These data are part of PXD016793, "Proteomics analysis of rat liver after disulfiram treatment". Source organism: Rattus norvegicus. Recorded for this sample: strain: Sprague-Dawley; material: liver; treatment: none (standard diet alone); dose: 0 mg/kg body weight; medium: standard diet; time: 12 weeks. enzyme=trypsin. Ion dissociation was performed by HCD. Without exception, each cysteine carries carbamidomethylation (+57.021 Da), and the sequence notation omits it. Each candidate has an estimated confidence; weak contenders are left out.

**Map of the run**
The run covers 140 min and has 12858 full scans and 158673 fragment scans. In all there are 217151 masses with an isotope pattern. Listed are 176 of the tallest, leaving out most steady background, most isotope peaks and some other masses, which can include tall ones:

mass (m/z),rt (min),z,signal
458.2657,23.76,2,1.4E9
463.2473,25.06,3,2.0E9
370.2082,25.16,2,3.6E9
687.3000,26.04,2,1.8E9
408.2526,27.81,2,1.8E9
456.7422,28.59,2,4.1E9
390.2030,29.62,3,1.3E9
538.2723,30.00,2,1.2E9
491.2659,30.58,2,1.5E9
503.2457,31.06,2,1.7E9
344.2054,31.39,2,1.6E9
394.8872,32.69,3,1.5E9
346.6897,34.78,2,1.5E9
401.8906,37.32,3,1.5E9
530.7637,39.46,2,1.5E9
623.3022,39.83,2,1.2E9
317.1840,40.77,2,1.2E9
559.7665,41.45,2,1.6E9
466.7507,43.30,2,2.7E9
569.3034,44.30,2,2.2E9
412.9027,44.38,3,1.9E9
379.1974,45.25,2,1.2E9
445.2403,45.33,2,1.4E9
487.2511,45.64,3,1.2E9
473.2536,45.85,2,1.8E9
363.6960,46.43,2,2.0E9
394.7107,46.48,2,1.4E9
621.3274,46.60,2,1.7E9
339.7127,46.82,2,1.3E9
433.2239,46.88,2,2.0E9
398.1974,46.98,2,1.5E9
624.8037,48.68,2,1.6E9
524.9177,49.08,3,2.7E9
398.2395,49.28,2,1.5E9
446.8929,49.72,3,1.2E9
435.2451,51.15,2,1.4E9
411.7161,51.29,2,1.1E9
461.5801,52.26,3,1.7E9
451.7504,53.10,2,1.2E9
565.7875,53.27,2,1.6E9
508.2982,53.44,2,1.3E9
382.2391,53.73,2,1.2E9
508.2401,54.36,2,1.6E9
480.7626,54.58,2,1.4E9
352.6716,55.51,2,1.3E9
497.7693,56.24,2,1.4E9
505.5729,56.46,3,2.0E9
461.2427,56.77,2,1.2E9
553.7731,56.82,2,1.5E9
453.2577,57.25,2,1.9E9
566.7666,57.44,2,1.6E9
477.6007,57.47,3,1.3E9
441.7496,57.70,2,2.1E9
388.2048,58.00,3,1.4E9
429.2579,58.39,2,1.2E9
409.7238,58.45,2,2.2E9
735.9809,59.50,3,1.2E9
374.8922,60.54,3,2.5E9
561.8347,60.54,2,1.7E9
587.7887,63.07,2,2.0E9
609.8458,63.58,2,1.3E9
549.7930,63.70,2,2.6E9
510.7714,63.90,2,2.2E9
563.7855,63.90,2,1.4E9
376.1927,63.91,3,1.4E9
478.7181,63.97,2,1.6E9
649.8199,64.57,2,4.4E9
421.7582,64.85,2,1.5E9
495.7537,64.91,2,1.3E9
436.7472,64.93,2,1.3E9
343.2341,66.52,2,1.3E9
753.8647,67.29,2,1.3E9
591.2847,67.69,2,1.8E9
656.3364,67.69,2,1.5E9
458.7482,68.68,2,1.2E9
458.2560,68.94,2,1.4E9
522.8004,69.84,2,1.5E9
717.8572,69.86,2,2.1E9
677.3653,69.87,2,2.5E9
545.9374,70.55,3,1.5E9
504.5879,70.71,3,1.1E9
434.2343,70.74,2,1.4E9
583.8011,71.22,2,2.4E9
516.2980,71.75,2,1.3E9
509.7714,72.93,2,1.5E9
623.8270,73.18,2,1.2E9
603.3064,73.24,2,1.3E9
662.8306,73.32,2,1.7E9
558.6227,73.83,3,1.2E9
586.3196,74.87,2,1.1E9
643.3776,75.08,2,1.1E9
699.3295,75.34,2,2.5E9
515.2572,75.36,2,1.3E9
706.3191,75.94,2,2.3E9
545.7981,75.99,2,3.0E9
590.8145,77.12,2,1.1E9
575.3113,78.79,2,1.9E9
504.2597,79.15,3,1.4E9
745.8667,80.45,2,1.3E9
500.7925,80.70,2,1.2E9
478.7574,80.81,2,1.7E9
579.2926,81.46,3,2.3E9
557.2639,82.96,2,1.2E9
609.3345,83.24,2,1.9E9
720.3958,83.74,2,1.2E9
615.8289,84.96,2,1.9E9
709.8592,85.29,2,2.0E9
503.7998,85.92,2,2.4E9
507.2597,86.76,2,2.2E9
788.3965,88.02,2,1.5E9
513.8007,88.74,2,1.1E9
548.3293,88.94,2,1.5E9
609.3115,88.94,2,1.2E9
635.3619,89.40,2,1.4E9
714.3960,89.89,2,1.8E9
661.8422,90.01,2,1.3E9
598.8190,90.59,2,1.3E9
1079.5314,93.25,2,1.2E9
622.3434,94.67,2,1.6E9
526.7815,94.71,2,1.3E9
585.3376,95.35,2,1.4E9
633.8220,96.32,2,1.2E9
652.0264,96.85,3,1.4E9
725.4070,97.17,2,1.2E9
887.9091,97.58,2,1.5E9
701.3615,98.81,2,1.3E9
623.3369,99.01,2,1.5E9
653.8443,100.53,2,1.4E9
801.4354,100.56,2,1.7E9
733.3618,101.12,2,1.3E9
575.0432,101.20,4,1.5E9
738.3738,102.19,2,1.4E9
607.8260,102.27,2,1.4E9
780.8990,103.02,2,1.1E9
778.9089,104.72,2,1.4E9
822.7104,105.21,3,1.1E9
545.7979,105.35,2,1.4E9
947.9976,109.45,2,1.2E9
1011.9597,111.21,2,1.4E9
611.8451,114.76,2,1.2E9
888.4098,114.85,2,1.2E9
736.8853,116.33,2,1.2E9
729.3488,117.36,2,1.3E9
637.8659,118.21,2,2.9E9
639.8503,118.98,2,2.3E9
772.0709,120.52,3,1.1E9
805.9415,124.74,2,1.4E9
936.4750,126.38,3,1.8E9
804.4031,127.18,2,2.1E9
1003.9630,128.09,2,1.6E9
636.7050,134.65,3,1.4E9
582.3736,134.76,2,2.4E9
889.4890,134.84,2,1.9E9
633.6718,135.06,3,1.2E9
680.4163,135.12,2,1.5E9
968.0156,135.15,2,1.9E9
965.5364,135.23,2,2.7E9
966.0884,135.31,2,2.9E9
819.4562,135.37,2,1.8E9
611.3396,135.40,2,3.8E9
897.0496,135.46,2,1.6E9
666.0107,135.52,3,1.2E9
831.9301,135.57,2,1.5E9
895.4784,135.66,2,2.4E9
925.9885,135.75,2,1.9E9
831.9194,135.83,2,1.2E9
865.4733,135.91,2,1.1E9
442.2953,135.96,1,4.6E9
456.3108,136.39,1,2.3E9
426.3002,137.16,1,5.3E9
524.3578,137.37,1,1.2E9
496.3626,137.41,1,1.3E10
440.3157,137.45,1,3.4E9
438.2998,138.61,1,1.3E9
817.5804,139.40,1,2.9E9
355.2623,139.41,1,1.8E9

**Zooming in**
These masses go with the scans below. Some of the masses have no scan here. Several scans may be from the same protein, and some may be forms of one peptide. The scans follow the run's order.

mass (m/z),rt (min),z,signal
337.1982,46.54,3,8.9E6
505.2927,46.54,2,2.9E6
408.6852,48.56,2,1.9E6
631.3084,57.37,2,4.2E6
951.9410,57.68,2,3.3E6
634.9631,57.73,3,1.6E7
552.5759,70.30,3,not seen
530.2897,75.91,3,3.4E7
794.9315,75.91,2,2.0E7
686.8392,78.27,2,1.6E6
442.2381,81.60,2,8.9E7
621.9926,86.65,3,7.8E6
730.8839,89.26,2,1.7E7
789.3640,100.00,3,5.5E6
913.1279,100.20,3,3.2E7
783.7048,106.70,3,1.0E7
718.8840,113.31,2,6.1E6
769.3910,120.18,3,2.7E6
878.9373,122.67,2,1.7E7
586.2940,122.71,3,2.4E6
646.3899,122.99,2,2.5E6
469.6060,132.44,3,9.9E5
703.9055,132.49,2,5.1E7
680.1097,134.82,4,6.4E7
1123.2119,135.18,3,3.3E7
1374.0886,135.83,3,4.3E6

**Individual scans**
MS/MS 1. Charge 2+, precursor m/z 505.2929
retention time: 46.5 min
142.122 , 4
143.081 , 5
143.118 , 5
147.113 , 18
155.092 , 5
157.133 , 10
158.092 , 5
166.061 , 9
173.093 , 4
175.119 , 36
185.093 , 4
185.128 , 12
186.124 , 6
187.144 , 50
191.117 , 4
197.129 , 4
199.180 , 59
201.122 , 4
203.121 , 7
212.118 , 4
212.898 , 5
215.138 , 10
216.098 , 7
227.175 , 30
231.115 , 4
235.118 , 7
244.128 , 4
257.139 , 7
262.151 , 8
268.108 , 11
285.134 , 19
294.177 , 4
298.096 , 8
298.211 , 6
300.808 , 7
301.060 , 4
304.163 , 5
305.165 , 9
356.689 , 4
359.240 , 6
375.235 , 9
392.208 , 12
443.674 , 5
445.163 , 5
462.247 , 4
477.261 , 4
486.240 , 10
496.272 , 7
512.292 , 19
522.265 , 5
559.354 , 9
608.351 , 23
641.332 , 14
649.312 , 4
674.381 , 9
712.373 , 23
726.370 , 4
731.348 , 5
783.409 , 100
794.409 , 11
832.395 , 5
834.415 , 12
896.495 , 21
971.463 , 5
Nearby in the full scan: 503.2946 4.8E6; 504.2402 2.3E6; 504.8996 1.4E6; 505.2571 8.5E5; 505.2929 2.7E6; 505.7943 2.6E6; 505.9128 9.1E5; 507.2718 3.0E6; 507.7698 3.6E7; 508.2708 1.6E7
Likeliest peptide: ILAAEHLSR
Est. probability: 99%
Ions assigned:
- AA internal, 143.081
- LA-CO internal, 157.133
- y1-NH3, 158.092
- y1, 175.119
- LA internal, 185.128
- a2, 199.180
- LS internal, 201.122
- b2, 227.175
- y2, 262.151
- b3, 298.211
- y6²⁺, 356.689
- y3, 375.235
- y7²⁺, 392.208
- y4, 512.292
- y5, 641.332
- y6, 712.373
- y7, 783.409
- y8, 896.495

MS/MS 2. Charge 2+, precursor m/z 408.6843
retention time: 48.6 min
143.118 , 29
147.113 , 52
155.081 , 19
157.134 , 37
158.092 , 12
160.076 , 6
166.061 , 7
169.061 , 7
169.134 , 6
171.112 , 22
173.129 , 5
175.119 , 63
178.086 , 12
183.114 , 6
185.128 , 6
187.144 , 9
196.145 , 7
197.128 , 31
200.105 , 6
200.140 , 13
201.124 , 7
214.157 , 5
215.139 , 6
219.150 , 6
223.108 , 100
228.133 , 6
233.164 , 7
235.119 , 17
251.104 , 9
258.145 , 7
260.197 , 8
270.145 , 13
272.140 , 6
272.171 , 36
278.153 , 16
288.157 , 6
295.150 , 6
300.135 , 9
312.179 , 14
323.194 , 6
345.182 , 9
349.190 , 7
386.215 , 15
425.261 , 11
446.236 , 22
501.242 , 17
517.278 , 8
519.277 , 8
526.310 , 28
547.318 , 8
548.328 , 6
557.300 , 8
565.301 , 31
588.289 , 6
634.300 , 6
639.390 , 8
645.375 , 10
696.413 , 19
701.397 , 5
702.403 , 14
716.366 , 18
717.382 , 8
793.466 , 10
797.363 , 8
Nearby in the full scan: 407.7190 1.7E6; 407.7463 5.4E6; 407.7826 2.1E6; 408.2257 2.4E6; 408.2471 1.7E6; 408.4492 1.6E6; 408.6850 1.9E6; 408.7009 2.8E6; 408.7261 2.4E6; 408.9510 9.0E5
Likeliest peptide: [-17.0265]-QGFDNPR
Est. probability: 80%
Ions assigned:
- y1-NH3, 158.092
- b2, 169.061
- y1, 175.119
- y2, 272.171
- y3, 386.215
- y4, 501.242

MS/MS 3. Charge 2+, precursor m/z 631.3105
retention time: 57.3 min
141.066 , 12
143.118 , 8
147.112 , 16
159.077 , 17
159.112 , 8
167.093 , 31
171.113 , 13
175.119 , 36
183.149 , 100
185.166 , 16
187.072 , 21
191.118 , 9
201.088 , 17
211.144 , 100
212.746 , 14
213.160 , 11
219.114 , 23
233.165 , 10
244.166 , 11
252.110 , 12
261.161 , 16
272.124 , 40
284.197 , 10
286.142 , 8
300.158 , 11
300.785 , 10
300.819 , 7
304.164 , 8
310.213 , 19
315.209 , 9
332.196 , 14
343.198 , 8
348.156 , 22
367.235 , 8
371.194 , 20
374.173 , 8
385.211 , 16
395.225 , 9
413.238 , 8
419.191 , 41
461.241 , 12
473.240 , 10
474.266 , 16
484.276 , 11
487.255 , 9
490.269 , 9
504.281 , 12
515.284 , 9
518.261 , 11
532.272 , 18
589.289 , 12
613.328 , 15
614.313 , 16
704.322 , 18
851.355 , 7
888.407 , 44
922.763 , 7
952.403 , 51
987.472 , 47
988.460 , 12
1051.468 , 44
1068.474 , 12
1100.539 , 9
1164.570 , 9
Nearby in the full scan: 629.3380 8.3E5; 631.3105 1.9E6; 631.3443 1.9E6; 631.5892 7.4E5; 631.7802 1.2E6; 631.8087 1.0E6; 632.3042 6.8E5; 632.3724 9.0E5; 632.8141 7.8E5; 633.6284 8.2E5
Likeliest peptide: PLVTM[+15.9949]DDAVER
Est. probability: 99%
Ions assigned:
- y1, 175.119
- a2, 183.149
- b2, 211.144
- y5-H2O²⁺, 286.142
- AVE internal, 300.158
- y2, 304.164
- b3, 310.213
- VTM[+15.9949] internal, 348.156
- LVTM[+15.9949] internal, 461.241
- y4, 474.266
- y5, 589.289
- y6, 704.322
- y7, 851.355
- y8-CH4SO, 888.407
- y8, 952.403
- y9-CH4SO, 987.472
- y9, 1051.468
- y10, 1164.570

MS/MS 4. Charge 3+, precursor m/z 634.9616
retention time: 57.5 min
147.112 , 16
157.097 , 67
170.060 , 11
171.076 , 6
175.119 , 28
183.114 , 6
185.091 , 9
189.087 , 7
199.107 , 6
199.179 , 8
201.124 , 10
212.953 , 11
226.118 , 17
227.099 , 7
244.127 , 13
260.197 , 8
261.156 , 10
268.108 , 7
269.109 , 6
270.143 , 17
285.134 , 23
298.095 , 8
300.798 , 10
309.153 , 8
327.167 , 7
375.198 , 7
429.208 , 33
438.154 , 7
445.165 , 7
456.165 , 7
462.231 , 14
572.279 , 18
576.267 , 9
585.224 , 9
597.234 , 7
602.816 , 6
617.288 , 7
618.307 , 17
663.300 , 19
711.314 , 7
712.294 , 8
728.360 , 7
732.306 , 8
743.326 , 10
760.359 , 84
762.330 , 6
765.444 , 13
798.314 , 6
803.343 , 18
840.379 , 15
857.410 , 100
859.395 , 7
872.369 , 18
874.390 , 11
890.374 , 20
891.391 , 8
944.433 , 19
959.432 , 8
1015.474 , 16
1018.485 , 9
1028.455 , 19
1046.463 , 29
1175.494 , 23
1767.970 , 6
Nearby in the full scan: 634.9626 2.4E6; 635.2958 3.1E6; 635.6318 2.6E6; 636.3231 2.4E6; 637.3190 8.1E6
Likeliest peptide: GVSTVFHCASPPSNSNNK
Est. probability: 99%
Ions assigned:
- y1, 147.112
- b2, 157.097
- ST-H2O internal, 171.076
- SP internal, 185.091
- ST internal, 189.087
- TV internal, 201.124
- b3-H2O, 226.118
- b3, 244.127
- y2, 261.156
- FH internal, 285.134
- HC internal, 298.095
- b4-H2O, 327.167
- y3, 375.198
- y8²⁺, 429.208
- FHC internal, 445.165
- HCAS internal, 456.165
- y4, 462.231
- y5, 576.267
- y6, 663.300
- b7, 728.360
- y7-NH3, 743.326
- y7, 760.359
- y8-NH3, 840.379
- y8, 857.410
- y9, 944.433
- b9, 959.432
- y10, 1015.474
- b10-H2O, 1028.455
- b10, 1046.463
- y11, 1175.494

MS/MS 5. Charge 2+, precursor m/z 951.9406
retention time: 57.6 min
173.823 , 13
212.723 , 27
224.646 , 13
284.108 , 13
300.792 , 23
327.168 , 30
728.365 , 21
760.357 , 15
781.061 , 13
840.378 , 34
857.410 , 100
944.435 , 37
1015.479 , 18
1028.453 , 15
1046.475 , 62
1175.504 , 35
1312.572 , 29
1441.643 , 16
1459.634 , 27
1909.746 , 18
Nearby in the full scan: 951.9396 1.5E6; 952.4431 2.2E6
Same neutral mass as scan 4, at another charge and at about the same time. The peaks in common include that scan's b7, b10, y7, y8, y9, y10 and y11.
Likeliest peptide: GVSTVFHCASPPSNSNNK
Est. probability: 90%
Ions assigned:
- b4-H2O, 327.168
- b7, 728.365
- y7, 760.357
- y8-NH3, 840.378
- y8, 857.410
- y9, 944.435
- y10, 1015.479
- b10-H2O, 1028.453
- b10, 1046.475
- y11, 1175.504
- y12, 1312.572
- b14, 1441.643
- y13, 1459.634

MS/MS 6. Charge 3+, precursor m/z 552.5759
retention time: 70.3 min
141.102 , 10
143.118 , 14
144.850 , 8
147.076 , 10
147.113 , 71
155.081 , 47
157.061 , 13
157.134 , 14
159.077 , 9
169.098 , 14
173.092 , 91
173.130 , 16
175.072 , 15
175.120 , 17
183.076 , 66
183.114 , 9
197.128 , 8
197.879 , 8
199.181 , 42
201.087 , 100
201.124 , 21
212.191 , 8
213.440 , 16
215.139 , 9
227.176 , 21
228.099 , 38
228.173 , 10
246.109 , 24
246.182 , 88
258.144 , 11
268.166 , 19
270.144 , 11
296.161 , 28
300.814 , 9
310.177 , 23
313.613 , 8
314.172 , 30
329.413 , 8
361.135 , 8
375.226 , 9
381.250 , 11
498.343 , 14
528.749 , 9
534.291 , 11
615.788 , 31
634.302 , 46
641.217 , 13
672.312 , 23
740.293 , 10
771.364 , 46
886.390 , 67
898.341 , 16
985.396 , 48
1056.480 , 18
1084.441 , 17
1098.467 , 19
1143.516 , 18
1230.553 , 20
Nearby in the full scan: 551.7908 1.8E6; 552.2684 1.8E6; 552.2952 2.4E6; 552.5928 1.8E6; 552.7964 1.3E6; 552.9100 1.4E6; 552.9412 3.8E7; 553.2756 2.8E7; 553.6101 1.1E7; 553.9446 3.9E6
Likeliest peptide: no confident match
Several fragments fit a peptide of similar m/z: EALLSSAVDHGSDEVK, charge 3, m/z 552.94; its peaks: y1 147.113, b2 201.087, y2 246.182, b3 314.172, y3 375.226, y6 634.302, y7 771.364, y8 886.390, y12 1230.553

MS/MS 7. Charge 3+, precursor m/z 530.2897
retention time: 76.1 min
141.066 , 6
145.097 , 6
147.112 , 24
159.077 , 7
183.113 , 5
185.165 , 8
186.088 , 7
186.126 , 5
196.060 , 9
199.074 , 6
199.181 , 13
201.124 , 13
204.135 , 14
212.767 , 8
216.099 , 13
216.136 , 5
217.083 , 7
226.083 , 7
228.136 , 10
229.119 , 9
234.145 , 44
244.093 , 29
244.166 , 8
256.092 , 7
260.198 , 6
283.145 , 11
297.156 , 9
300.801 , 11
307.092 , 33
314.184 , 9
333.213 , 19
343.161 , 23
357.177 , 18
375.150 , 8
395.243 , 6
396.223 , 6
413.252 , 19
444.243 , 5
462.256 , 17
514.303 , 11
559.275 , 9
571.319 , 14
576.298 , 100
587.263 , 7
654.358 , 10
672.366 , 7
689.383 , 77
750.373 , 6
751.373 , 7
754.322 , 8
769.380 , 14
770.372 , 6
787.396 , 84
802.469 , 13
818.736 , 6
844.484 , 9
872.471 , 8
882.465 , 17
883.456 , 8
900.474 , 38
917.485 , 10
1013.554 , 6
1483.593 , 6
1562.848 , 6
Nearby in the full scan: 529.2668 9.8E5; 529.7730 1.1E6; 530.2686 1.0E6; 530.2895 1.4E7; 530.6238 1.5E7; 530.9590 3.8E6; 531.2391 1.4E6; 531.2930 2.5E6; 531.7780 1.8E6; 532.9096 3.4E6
Likeliest peptide: KGQVTGTDLINEVSK
Est. probability: 99%
Ions assigned:
- TG-H2O internal, 141.066
- y1, 147.112
- TG internal, 159.077
- VT-H2O internal, 183.113
- GQ internal, 186.088
- b2, 186.126
- TD-H2O internal, 199.074
- VT internal, 201.124
- NE-CO internal, 216.099
- y2-H2O, 216.136
- TD internal, 217.083
- NE-H2O internal, 226.083
- QV internal, 228.136
- DL internal, 229.119
- y2, 234.145
- NE internal, 244.093
- b3-NH3, 297.156
- b3, 314.184
- y3, 333.213
- NEV internal, 343.161
- INE internal, 357.177
- TGTD internal, 375.150
- b4-H2O, 395.243
- b4-NH3, 396.223
- b4, 413.252
- y4-H2O, 444.243
- y4, 462.256
- b5, 514.303
- y5-NH3, 559.275
- b6, 571.319
- y5, 576.298
- b7-H2O, 654.358
- b7, 672.366
- y6, 689.383
- b8-H2O, 769.380
- b8-NH3, 770.372
- b8, 787.396
- y7, 802.469
- b9-H2O, 882.465
- b9-NH3, 883.456
- b9, 900.474
- y8, 917.485
- b10, 1013.554

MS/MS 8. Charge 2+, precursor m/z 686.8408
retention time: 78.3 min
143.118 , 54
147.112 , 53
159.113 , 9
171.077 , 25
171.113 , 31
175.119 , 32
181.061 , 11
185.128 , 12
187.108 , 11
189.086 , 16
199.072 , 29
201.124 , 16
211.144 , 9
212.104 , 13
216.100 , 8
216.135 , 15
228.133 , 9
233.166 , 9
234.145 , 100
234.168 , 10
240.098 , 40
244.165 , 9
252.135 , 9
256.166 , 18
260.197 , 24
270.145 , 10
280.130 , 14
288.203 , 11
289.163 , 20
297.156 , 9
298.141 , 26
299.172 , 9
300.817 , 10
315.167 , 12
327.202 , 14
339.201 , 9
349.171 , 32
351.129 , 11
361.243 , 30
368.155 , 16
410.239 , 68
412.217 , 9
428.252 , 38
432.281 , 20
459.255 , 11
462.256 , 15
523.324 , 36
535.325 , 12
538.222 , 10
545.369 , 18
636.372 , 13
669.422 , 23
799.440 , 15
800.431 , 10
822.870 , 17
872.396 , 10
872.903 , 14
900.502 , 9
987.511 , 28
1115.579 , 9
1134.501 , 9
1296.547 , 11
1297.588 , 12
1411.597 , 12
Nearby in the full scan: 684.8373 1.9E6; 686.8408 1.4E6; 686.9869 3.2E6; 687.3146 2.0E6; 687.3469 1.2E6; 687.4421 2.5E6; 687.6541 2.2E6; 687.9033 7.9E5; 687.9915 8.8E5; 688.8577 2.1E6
Likeliest peptide: EQQSTYTFQLK
Est. probability: 99%
Ions assigned:
- y1, 147.112
- b2-H2O, 240.098
- y2, 260.197
- b3-H2O, 368.155
- y4, 535.325
- y5, 636.372
- y6, 799.440
- y8, 987.511
- y9, 1115.579

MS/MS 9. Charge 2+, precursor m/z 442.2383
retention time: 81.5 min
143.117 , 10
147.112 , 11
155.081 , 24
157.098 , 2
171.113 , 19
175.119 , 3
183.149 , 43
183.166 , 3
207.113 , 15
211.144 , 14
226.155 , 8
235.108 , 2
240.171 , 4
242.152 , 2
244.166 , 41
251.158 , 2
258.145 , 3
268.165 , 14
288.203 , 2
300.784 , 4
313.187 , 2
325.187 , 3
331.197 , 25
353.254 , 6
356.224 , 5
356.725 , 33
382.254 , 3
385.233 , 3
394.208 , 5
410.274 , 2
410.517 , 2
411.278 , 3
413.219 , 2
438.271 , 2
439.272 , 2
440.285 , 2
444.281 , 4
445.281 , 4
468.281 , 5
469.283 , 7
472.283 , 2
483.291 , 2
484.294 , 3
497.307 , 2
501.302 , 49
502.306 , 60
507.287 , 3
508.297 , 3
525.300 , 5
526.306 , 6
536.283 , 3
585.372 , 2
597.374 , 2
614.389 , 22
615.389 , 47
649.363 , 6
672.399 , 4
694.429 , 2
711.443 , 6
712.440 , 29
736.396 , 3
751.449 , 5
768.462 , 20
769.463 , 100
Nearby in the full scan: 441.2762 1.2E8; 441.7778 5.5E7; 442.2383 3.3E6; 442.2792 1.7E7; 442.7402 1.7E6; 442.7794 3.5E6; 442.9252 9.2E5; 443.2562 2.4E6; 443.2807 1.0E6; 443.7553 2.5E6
Likeliest peptide: FSIM[+15.9949]TLR
Est. probability: 45%
Lower-ranked matches: FSFVDLR - 10%
Ions assigned (top candidate):
- y1, 175.119
- a2, 207.113
- b2, 235.108
- y2, 288.203
- y5²⁺, 325.187
- y4-CH4SO, 472.283
- y4, 536.283
- y5-CH4SO, 585.372
- y5, 649.363
- y6-CH4SO, 672.399
- y6, 736.396

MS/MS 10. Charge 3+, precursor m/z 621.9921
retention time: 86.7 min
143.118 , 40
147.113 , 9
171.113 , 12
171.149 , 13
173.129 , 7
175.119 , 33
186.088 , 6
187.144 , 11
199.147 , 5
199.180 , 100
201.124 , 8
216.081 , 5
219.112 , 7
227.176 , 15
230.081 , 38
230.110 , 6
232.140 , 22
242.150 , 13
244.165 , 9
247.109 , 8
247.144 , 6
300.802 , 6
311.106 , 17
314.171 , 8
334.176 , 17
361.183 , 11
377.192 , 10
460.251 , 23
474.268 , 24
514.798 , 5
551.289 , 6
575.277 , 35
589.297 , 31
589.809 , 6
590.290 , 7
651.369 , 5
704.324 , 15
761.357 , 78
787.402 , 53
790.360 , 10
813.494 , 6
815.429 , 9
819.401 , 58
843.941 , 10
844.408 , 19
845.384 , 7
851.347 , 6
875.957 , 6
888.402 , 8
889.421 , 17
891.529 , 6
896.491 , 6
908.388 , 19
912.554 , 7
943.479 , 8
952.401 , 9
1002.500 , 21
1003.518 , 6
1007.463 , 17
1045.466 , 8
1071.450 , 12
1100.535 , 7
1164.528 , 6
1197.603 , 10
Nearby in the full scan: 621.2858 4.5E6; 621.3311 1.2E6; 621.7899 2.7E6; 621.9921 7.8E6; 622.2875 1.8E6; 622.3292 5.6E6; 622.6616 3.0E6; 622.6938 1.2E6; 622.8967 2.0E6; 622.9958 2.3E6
Compared with scan 3, this peptide measures about 602.35 Da heavier. Shared peaks include scan 3's y1, y4, y5, y6, y7 and y8. Shifted by that mass: scan 3's b2 to 813.494 (b7 here), b3 to 912.554 (b8 here).
Likeliest peptide: LIGYRPLVTM[+15.9949]DDAVER
Est. probability: 99%
Ions assigned:
- y1, 175.119
- a2, 199.180
- b2, 227.176
- IGY internal, 334.176
- GYR internal, 377.192
- y4, 474.268
- y5, 589.297
- y6, 704.324
- y14-CH4SO²⁺, 787.402
- b7, 813.494
- y14²⁺, 819.401
- y15-CH4SO²⁺, 843.941
- y7, 851.347
- y15²⁺, 875.957
- y8-CH4SO, 888.402
- b8, 912.554
- y8, 952.401

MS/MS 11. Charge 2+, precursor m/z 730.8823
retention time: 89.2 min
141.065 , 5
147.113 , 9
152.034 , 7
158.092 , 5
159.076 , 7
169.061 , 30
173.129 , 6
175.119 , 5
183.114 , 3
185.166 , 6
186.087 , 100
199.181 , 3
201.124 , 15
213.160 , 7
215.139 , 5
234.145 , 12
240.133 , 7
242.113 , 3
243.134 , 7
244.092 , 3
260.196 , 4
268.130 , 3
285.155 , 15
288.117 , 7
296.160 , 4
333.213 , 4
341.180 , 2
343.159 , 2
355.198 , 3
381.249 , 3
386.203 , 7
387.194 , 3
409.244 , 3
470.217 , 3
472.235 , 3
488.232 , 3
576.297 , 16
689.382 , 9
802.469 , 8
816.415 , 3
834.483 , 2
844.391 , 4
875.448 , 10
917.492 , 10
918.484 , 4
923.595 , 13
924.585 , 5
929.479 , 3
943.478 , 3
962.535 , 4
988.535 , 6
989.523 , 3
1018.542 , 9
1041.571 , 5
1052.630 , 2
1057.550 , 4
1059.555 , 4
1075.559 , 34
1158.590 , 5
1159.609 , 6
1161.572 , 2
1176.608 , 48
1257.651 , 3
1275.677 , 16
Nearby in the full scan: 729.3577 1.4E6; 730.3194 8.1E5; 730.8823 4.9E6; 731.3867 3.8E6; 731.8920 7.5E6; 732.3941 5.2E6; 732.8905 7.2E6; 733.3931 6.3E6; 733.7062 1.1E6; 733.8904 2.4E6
Compared with scan 7, this peptide measures about 128.10 Da lighter. Recurring here: that scan's y1, y2, y3, y5, y6, y7 and y8. Moved by the same mass: scan 7's b3 to 186.087 (b2 here), b4 to 285.155 (b3 here), b5 to 386.203 (b4 here).
Likeliest peptide: GQVTGTDLINEVSK
Est. probability: 99%
Ions assigned:
- TG-H2O internal, 141.065
- y1, 147.113
- a2, 158.092
- TG internal, 159.076
- b2-NH3, 169.061
- VT-CO internal, 173.129
- VT-H2O internal, 183.114
- b2, 186.087
- VT internal, 201.124
- y2, 234.145
- NE internal, 244.092
- b3-NH3, 268.130
- b3, 285.155
- y3, 333.213
- NEV internal, 343.159
- b4, 386.203
- y5, 576.297
- y6, 689.382
- y7, 802.469
- y8, 917.492
- y9, 1018.542
- y10-H2O, 1057.550
- y10, 1075.559
- y11-H2O, 1158.590
- y11, 1176.608
- y12, 1275.677

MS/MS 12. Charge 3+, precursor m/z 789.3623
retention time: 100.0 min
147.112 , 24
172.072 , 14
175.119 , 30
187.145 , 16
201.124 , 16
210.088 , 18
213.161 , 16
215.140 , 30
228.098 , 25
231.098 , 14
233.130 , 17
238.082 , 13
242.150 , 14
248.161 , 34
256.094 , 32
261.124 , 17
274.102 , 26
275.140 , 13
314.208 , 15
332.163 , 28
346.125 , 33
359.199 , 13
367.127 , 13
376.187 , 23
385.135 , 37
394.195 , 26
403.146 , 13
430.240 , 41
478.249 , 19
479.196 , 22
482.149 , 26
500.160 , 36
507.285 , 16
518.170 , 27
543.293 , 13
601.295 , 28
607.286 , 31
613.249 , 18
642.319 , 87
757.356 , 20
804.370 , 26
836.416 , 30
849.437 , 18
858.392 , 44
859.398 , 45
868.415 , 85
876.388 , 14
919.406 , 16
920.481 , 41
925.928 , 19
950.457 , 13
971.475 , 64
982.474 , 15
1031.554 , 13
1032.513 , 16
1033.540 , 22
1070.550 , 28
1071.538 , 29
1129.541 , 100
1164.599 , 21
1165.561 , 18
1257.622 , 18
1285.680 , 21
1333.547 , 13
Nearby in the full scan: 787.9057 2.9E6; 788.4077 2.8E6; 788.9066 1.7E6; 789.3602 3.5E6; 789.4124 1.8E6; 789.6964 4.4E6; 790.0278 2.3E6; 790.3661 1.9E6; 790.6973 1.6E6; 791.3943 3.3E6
Likeliest peptide: N[+0.9840]GTEDLPYAM[+15.9949]KPIDYYTETK
Est. probability: 95%
Ions assigned:
- y1, 147.112
- y2, 248.161
- b3-H2O, 256.094
- b3, 274.102
- PYA internal, 332.163
- TED internal, 346.125
- b4-H2O, 385.135
- b4, 403.146
- y4, 478.249
- PYAM[+15.9949] internal, 479.196
- b5-H2O, 500.160
- b5, 518.170
- PYAM[+15.9949]K internal, 607.286
- b6-H2O, 613.249
- y6, 804.370
- y14-CH4SO²⁺, 836.416
- y14-H2O²⁺, 859.398
- y14²⁺, 868.415
- y7, 919.406
- y16²⁺, 982.474
- y9, 1129.541
- y10, 1257.622

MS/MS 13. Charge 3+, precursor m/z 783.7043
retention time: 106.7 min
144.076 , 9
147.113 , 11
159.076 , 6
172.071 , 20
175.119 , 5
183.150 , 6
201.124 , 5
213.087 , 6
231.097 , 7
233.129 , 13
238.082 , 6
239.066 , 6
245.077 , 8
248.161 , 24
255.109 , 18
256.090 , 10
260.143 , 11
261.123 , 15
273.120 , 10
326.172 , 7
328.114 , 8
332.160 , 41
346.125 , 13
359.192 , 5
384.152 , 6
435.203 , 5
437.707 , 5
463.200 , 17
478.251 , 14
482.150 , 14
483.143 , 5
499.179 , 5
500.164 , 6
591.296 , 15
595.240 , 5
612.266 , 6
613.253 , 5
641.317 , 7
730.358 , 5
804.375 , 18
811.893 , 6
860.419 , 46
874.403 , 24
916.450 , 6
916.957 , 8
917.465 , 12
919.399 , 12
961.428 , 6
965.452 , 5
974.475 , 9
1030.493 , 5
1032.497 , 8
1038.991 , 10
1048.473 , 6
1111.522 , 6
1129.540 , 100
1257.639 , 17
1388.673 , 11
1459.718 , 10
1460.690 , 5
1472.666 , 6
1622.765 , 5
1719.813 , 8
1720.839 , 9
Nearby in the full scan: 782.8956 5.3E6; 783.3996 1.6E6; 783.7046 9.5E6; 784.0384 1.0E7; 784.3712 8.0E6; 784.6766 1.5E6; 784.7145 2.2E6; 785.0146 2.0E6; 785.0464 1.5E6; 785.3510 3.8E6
Compared with scan 12, the neutral mass is about 16.97 Da lighter. The peaks in common include that scan's y1, y2, y4, y6, y7, y9 and y10.
Likeliest peptide: NGTEDLPYAMKPIDYYTETK
Est. probability: 99%
Ions assigned:
- a2, 144.076
- y1, 147.113
- GT internal, 159.076
- b2, 172.071
- TE-H2O internal, 213.087
- TE internal, 231.097
- PY-CO internal, 233.129
- ED internal, 245.077
- y2, 248.161
- b3-H2O, 255.109
- b3-NH3, 256.090
- MK internal, 260.143
- PY internal, 261.123
- b3, 273.120
- DLP internal, 326.172
- TED-H2O internal, 328.114
- PYA internal, 332.160
- TED internal, 346.125
- y3-H2O, 359.192
- b4-H2O, 384.152
- PYAM internal, 463.200
- y4, 478.251
- b5-H2O, 499.179
- b5-NH3, 500.164
- PYAMK internal, 591.296
- b6-H2O, 612.266
- b6-NH3, 613.253
- y5, 641.317
- y12²⁺, 730.358
- y6, 804.375
- y13²⁺, 811.893
- y14²⁺, 860.419
- y15²⁺, 916.957
- y15²⁺ M+1, 917.465
- y7, 919.399
- b9, 961.428
- y16-H2O²⁺, 965.452
- y16²⁺, 974.475
- y17-NH3²⁺, 1030.493
- y8, 1032.497
- y17²⁺, 1038.991
- y9-H2O, 1111.522
- y9, 1129.540
- y10, 1257.639
- y11, 1388.673
- y12, 1459.718
- y13, 1622.765
- y14, 1719.813

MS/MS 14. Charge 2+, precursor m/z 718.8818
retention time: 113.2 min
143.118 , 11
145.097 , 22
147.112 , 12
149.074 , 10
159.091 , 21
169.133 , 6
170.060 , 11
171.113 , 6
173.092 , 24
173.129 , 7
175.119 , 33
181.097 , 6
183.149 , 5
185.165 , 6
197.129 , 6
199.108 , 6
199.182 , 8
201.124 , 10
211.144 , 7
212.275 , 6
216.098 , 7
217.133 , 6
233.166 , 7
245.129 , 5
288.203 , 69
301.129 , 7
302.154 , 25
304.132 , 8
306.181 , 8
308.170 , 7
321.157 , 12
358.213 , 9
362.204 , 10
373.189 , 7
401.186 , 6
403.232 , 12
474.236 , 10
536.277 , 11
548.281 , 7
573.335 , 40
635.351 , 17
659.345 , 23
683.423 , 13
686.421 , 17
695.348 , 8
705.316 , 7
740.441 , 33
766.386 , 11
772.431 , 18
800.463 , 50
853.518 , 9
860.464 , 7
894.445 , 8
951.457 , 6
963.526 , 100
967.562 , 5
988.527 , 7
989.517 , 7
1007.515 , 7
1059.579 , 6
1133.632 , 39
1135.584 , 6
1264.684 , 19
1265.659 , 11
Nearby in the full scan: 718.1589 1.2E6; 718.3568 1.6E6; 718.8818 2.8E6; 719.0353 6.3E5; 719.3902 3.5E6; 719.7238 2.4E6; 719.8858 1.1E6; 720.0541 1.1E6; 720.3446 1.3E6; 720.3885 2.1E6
Likeliest peptide: not identified
Several fragments fit a peptide of similar m/z: GIHVEVPGAEAENLGPLQVAR, charge 3, m/z 719.39; its peaks: b2 171.113, y1 175.119, b3 308.170, b6 635.351, y6 683.423, y7 740.441, b9 860.464

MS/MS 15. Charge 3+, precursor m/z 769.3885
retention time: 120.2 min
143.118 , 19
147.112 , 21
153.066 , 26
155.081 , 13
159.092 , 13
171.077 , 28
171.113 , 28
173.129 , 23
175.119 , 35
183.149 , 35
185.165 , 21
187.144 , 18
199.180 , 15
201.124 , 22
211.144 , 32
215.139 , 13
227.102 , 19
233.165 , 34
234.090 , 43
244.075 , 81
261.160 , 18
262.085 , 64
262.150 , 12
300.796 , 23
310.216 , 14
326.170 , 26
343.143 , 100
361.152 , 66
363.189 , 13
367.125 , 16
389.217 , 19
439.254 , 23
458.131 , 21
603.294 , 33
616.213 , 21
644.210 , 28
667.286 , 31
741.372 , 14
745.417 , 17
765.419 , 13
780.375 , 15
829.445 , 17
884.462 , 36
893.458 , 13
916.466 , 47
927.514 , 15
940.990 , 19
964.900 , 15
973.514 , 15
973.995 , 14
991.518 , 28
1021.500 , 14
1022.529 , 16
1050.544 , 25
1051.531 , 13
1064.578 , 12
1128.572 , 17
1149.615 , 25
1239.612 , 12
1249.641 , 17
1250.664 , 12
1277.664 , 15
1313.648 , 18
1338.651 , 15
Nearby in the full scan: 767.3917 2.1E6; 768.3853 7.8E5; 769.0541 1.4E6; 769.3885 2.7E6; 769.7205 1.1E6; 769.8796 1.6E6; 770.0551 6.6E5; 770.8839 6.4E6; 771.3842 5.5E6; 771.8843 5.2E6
Likeliest peptide: CTVIGGSGFLGQHM[+15.9949]VEQLLSR via the M+1 peak
Est. probability: 90%
Ions assigned:
- y1, 175.119
- a2, 234.090
- b2-H2O, 244.075
- b2, 262.085
- y2, 262.150
- b3-H2O, 343.143
- b3, 361.152
- y6, 745.417
- y17-CH4SO²⁺, 884.462
- y17²⁺, 916.466
- y8-H2O, 973.514
- y8, 991.518
- y19²⁺, 1022.529
- y9-CH4SO, 1064.578
- y9, 1128.572
- y10-NH3, 1239.612
- y11, 1313.648

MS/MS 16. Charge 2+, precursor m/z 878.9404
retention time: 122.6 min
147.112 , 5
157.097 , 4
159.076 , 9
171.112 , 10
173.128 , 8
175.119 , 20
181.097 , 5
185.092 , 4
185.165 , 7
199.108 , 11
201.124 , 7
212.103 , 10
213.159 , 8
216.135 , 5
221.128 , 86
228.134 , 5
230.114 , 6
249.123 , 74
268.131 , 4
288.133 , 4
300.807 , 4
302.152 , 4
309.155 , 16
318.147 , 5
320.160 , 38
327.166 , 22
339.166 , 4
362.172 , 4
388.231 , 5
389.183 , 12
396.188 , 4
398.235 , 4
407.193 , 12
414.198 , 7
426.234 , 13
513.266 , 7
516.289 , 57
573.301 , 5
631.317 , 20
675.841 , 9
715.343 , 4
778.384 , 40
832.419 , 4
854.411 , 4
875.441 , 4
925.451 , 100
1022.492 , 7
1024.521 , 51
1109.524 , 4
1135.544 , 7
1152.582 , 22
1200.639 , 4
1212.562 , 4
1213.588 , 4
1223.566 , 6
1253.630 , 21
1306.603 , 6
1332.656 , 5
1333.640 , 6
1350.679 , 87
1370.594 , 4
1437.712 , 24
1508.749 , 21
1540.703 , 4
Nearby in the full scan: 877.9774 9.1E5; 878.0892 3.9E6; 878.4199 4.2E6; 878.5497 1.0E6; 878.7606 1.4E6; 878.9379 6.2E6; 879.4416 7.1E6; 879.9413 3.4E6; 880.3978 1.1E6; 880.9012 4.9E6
Likeliest peptide: TFASPTQVFFDGANVR
Est. probability: 99%
Ions assigned:
- SP-CO internal, 157.097
- AS internal, 159.076
- PT-CO internal, 171.112
- y1, 175.119
- PT-H2O internal, 181.097
- SP internal, 185.092
- PT internal, 199.108
- TQ-H2O internal, 212.103
- a2, 221.128
- QV internal, 228.134
- TQ internal, 230.114
- b2, 249.123
- b3-H2O, 302.152
- PTQ-H2O internal, 309.155
- b3, 320.160
- PTQ internal, 327.166
- y3, 388.231
- b4-H2O, 389.183
- b4, 407.193
- SPTQ internal, 414.198
- PTQV internal, 426.234
- y5, 516.289
- PTQVF internal, 573.301
- y6, 631.317
- y12²⁺, 675.841
- b7-H2O, 715.343
- y7, 778.384
- b8, 832.419
- y8, 925.451
- y9, 1024.521
- b10-NH3, 1109.524
- y10-NH3, 1135.544
- y10, 1152.582
- b11-H2O, 1223.566
- y11, 1253.630
- y12, 1350.679
- y13, 1437.712
- y14, 1508.749

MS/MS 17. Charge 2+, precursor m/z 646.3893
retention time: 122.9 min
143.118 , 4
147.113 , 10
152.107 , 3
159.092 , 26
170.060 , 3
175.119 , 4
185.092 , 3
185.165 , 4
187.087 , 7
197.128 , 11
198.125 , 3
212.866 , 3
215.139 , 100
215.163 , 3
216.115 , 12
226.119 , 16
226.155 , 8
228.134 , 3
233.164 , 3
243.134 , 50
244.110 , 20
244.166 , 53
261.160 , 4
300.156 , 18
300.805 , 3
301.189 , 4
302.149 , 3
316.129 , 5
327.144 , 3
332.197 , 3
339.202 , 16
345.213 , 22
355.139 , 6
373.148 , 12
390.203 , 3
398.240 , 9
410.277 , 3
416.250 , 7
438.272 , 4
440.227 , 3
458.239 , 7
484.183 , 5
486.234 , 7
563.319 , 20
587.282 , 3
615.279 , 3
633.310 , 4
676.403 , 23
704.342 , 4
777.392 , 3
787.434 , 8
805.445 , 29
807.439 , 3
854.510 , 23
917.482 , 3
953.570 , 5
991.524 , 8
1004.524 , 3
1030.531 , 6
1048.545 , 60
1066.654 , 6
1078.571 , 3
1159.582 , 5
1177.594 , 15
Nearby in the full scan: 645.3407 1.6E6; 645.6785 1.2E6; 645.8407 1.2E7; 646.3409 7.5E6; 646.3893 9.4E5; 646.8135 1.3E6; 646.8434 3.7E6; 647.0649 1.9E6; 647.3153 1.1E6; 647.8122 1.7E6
Likeliest peptide: PQLVPVLIDAAR
Est. probability: 30%
Ions assigned:
- y1, 175.119
- a2, 198.125
- b2, 226.119
- b3, 339.202
- a4, 410.277
- b4, 438.272
- y8, 854.510
- y9, 953.570
- y10, 1066.654

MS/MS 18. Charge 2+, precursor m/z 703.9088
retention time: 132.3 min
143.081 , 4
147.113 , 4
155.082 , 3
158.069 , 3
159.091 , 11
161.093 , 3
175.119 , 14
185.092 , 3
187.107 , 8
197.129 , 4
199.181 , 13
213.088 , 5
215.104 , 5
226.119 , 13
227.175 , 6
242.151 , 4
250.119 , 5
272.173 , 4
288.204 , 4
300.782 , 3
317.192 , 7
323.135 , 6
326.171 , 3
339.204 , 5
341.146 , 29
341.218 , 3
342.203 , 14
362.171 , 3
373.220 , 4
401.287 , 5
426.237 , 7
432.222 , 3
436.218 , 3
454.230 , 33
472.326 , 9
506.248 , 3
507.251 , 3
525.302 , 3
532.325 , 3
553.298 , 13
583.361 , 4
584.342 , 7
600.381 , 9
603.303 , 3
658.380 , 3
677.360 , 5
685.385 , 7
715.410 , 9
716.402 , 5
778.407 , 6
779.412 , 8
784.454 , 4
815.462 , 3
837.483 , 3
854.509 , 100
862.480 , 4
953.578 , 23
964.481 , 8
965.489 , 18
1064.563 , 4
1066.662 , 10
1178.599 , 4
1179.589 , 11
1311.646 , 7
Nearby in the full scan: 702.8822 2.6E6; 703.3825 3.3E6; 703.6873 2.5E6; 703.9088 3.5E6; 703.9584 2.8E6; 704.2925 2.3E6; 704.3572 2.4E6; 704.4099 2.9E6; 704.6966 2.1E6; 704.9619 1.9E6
Likeliest peptide: DPQLVPVLIDAAR
Est. probability: 90%
Ions assigned:
- AA internal, 143.081
- y1, 175.119
- a2, 185.092
- VP internal, 197.129
- LI-CO internal, 199.181
- b2, 213.088
- PQ internal, 226.119
- LI internal, 227.175
- QL internal, 242.151
- y3, 317.192
- b3-H2O, 323.135
- PQL internal, 339.204
- b3, 341.146
- QLV internal, 341.218
- LID internal, 342.203
- a4, 426.237
- y4, 432.222
- b4-H2O, 436.218
- b4, 454.230
- a5, 525.302
- b5, 553.298
- y8-NH3, 837.483
- y8, 854.509
- y9, 953.578
- y10, 1066.662

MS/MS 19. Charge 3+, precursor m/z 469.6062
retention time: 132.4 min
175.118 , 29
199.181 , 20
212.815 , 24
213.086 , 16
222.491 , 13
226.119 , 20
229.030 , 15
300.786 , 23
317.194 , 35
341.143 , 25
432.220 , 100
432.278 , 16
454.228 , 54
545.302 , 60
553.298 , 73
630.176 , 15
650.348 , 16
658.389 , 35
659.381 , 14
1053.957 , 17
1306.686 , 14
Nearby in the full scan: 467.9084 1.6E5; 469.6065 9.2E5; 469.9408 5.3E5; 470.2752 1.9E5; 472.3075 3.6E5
The same neutral mass as scan 18, in a different charge state and at about the same time. Shared peaks include scan 18's b2, b3, b4, b5, y1, y3 and y4.
Likeliest peptide: DPQLVPVLIDAAR
Est. probability: 99%
Ions assigned:
- y1, 175.118
- b2, 213.086
- PQ internal, 226.119
- y3, 317.194
- b3, 341.143
- y4, 432.220
- b4, 454.228
- y5, 545.302
- b5, 553.298
- b6, 650.348
- y6, 658.389

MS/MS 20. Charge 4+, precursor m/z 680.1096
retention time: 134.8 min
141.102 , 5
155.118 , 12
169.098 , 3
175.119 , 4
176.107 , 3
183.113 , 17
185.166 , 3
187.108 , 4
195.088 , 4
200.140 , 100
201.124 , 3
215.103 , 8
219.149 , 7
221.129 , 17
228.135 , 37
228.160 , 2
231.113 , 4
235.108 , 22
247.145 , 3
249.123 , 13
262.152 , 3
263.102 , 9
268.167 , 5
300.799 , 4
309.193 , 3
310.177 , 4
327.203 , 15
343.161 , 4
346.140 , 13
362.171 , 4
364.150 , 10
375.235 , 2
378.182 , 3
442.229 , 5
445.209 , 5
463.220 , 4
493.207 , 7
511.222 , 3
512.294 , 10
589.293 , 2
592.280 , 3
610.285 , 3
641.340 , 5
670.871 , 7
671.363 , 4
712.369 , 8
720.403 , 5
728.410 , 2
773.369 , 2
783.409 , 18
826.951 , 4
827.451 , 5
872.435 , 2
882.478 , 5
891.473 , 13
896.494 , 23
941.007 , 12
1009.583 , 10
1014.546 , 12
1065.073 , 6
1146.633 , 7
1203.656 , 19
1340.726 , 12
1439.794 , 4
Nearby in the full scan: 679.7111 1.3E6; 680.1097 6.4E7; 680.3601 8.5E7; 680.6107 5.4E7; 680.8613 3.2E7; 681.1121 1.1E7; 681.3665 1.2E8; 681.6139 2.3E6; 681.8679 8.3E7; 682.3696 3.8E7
Compared with scan 1, the neutral mass is about 1707.84 Da heavier. The peaks in common include that scan's y1, y2, y3, y4, y5, y6, y7 and y8.
Likeliest peptide: NLVDFTFVENVVHGHILAAEHLSR
Est. probability: 99%
Ions assigned:
- y1, 175.119
- LS-H2O internal, 183.113
- VD-CO internal, 187.108
- HG internal, 195.088
- a2, 200.140
- LS internal, 201.124
- VD internal, 215.103
- FV-CO internal, 219.149
- FT-CO internal, 221.129
- b2, 228.135
- FT-H2O internal, 231.113
- DF-CO internal, 235.108
- FV internal, 247.145
- FT internal, 249.123
- y2, 262.152
- DF internal, 263.102
- b3-H2O, 309.193
- b3-NH3, 310.177
- b3, 327.203
- VEN internal, 343.161
- DFT-H2O internal, 346.140
- VDF internal, 362.171
- DFT internal, 364.150
- y3, 375.235
- b4, 442.229
- VDFT internal, 463.220
- DFTF internal, 511.222
- y4, 512.294
- b5, 589.293
- y5, 641.340
- y12²⁺, 670.871
- y6, 712.369
- y13²⁺, 720.403
- y7, 783.409
- y15²⁺, 826.951
- y15²⁺ M+1, 827.451
- y16-H2O²⁺, 882.478
- y16²⁺, 891.473
- y8, 896.494
- y17²⁺, 941.007
- y9, 1009.583
- y18²⁺, 1014.546
- y19²⁺, 1065.073
- y10, 1146.633
- y11, 1203.656
- y12, 1340.726
- y13, 1439.794

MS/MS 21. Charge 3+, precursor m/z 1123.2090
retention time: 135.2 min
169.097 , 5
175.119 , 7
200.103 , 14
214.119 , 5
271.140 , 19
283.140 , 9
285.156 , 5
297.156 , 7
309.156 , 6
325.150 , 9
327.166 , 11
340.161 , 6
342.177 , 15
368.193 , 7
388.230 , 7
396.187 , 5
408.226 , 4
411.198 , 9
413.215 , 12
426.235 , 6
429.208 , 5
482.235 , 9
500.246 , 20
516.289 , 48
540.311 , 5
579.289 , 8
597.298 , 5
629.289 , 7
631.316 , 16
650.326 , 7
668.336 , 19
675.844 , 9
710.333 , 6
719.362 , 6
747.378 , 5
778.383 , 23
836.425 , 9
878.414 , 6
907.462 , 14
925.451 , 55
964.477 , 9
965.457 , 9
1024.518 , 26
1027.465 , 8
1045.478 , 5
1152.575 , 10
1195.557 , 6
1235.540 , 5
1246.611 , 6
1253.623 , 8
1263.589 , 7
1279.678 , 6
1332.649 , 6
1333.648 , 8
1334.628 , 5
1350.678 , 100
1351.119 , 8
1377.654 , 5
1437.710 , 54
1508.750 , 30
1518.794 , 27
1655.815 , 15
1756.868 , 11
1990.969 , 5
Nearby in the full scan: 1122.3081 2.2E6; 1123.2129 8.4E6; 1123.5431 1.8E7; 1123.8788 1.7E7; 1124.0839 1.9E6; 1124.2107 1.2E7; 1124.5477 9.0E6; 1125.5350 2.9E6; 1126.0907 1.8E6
Relative to scan 16, this peptide measures about 1610.74 Da heavier. The peaks in common include scan 16's y8, y9, y10, y11, y12, y12²⁺, y13 and y14.
Likeliest peptide: AQAAASPAPAAGPGQMSFTFASPTQVFFDGANVR
Est. probability: 99%
Ions assigned:
- PA internal, 169.097
- y1, 175.119
- b2, 200.103
- NV internal, 214.119
- b3, 271.140
- PGQ internal, 283.140
- ANV internal, 285.156
- PAAG internal, 297.156
- PTQ-H2O internal, 309.156
- b4-NH3, 325.150
- PTQ internal, 327.166
- GPGQ internal, 340.161
- b4, 342.177
- y3, 388.230
- b5-NH3, 396.187
- PAPAA internal, 408.226
- b5, 413.215
- PTQV internal, 426.235
- b6-H2O, 482.235
- b6, 500.246
- y5, 516.289
- b7-H2O, 579.289
- b7, 597.298
- y6, 631.316
- b8-H2O, 650.326
- b8, 668.336
- y12²⁺, 675.844
- y13²⁺, 719.362
- b9-H2O, 747.378
- y7, 778.383
- b10, 836.425
- b11, 907.462
- y8, 925.451
- b12, 964.477
- y9, 1024.518
- y10, 1152.575
- b15, 1246.611
- y11, 1253.623
- y12-NH3, 1333.648
- y12, 1350.678
- b16, 1377.654
- y13, 1437.710
- y14, 1508.750
- y15, 1655.815
- y16, 1756.868
- y18, 1990.969

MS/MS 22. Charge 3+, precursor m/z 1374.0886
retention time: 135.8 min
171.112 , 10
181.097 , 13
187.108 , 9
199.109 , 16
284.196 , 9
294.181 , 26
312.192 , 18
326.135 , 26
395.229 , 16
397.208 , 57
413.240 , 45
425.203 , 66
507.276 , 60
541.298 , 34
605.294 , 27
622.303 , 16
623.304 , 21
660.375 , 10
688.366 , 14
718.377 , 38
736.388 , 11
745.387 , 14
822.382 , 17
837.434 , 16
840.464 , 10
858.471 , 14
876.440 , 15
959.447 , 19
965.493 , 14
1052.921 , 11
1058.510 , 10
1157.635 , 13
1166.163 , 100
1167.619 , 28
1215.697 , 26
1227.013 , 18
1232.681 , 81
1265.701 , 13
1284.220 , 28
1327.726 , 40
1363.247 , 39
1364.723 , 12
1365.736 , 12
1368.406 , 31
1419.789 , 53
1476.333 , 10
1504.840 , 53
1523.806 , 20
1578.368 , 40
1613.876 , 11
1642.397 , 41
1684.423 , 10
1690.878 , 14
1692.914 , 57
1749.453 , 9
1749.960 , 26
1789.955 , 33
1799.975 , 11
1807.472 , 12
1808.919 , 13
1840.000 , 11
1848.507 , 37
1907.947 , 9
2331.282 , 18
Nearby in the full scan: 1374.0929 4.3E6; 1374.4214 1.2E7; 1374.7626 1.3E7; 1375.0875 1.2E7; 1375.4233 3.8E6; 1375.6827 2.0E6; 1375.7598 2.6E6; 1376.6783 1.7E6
Likeliest peptide: [-17.0265]-QVDVPTLTGAFGILASHVPTLQVLRPGLVVVHAEDGTTTK
Est. probability: 99%
Ions assigned:
- GI internal, 171.112
- PT-H2O internal, 181.097
- PT internal, 199.109
- GIL internal, 284.196
- PTL-H2O internal, 294.181
- PTL internal, 312.192
- b3, 326.135
- a4, 397.208
- PTLT internal, 413.240
- b4, 425.203
- y5, 507.276
- PTLTGA internal, 541.298
- b6-H2O, 605.294
- y6, 622.303
- b6, 623.304
- b7-H2O, 718.377
- b7, 736.388
- y8, 822.382
- b8, 837.434
- y16²⁺, 840.464
- b9-H2O, 876.440
- y9, 959.447
- b10, 965.493
- y10, 1058.510
- y22-NH3²⁺, 1157.635
- y22²⁺, 1166.163
- y23²⁺, 1215.697
- y37³⁺, 1265.701
- y24²⁺, 1284.220
- y25²⁺, 1327.726
- y26²⁺, 1363.247
- p-NH3³⁺, 1368.406
- y27²⁺, 1419.789
- y28²⁺, 1476.333
- y29²⁺, 1504.840
- y15, 1523.806
- y30²⁺, 1578.368
- y31²⁺, 1613.876
- y32²⁺, 1642.397
- y33-NH3²⁺, 1684.423
- b17, 1690.878
- y33²⁺, 1692.914
- y34²⁺, 1749.453
- b34²⁺, 1749.960
- b18, 1789.955
- y35²⁺, 1799.975
- b35²⁺, 1807.472
- y36-NH3²⁺, 1840.000
- y36²⁺, 1848.507
- y22, 2331.282

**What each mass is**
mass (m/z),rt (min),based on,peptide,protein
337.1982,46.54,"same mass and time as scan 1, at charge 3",ILAAEHLSR,Nsdhl
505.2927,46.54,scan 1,ILAAEHLSR,Nsdhl
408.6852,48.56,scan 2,[-17.0265]-QGFDNPR (uncertain),"Nsdhl, if the peptide is right"
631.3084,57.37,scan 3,PLVTM[+15.9949]DDAVER,Nsdhl
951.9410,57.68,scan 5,GVSTVFHCASPPSNSNNK,Nsdhl
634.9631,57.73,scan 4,GVSTVFHCASPPSNSNNK,Nsdhl
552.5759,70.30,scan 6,not assigned,-
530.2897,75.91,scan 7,KGQVTGTDLINEVSK,Nsdhl
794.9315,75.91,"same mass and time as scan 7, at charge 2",KGQVTGTDLINEVSK,Nsdhl
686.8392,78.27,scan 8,EQQSTYTFQLK,Pcdh1
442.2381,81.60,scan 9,FSIM[+15.9949]TLR (only a guess),"Cyp2c11 (or a close relative), if the peptide is right"
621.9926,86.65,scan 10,LIGYRPLVTM[+15.9949]DDAVER,Nsdhl
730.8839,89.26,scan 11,GQVTGTDLINEVSK,Nsdhl
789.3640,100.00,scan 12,N[+0.9840]GTEDLPYAM[+15.9949]KPIDYYTETK,Nsdhl
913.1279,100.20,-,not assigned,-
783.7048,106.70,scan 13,NGTEDLPYAMKPIDYYTETK,Nsdhl
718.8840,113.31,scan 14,not assigned,-
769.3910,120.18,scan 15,CTVIGGSGFLGQHM[+15.9949]VEQLLSR via the M+1 peak,Nsdhl
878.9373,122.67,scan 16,TFASPTQVFFDGANVR,Atp5f1d
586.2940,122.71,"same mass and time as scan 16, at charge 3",TFASPTQVFFDGANVR,Atp5f1d
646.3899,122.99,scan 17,PQLVPVLIDAAR (only a guess),"Nsdhl, if the peptide is right"
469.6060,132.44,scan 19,DPQLVPVLIDAAR,Nsdhl
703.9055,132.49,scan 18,DPQLVPVLIDAAR,Nsdhl
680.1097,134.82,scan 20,NLVDFTFVENVVHGHILAAEHLSR,Nsdhl
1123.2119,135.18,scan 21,AQAAASPAPAAGPGQMSFTFASPTQVFFDGANVR,Atp5f1d
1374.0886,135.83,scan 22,[-17.0265]-QVDVPTLTGAFGILASHVPTLQVLRPGLVVVHAEDGTTTK,Atp5f1d

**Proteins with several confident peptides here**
- Scans 1, 3, 4, 5, 7, 10, 11, 12, 13, 15, 18, 19 and 20: 10 peptides of Sterol-4-alpha-carboxylate 3-dehydrogenase, decarboxylating (Nsdhl, Q5PPL3). These scans cover residues 11-25, 29-49, 86-103, 146-165, 197-209, 222-245 and 335-350 of its 362 residues. Scans 2 and 17 may belong here too.
- Scans 16, 21 and 22: 3 peptides of ATP synthase F(1) complex subunit delta, mitochondrial (Atp5f1d, G3V7Y3). These scans cover residues 84-157 of its 229 residues.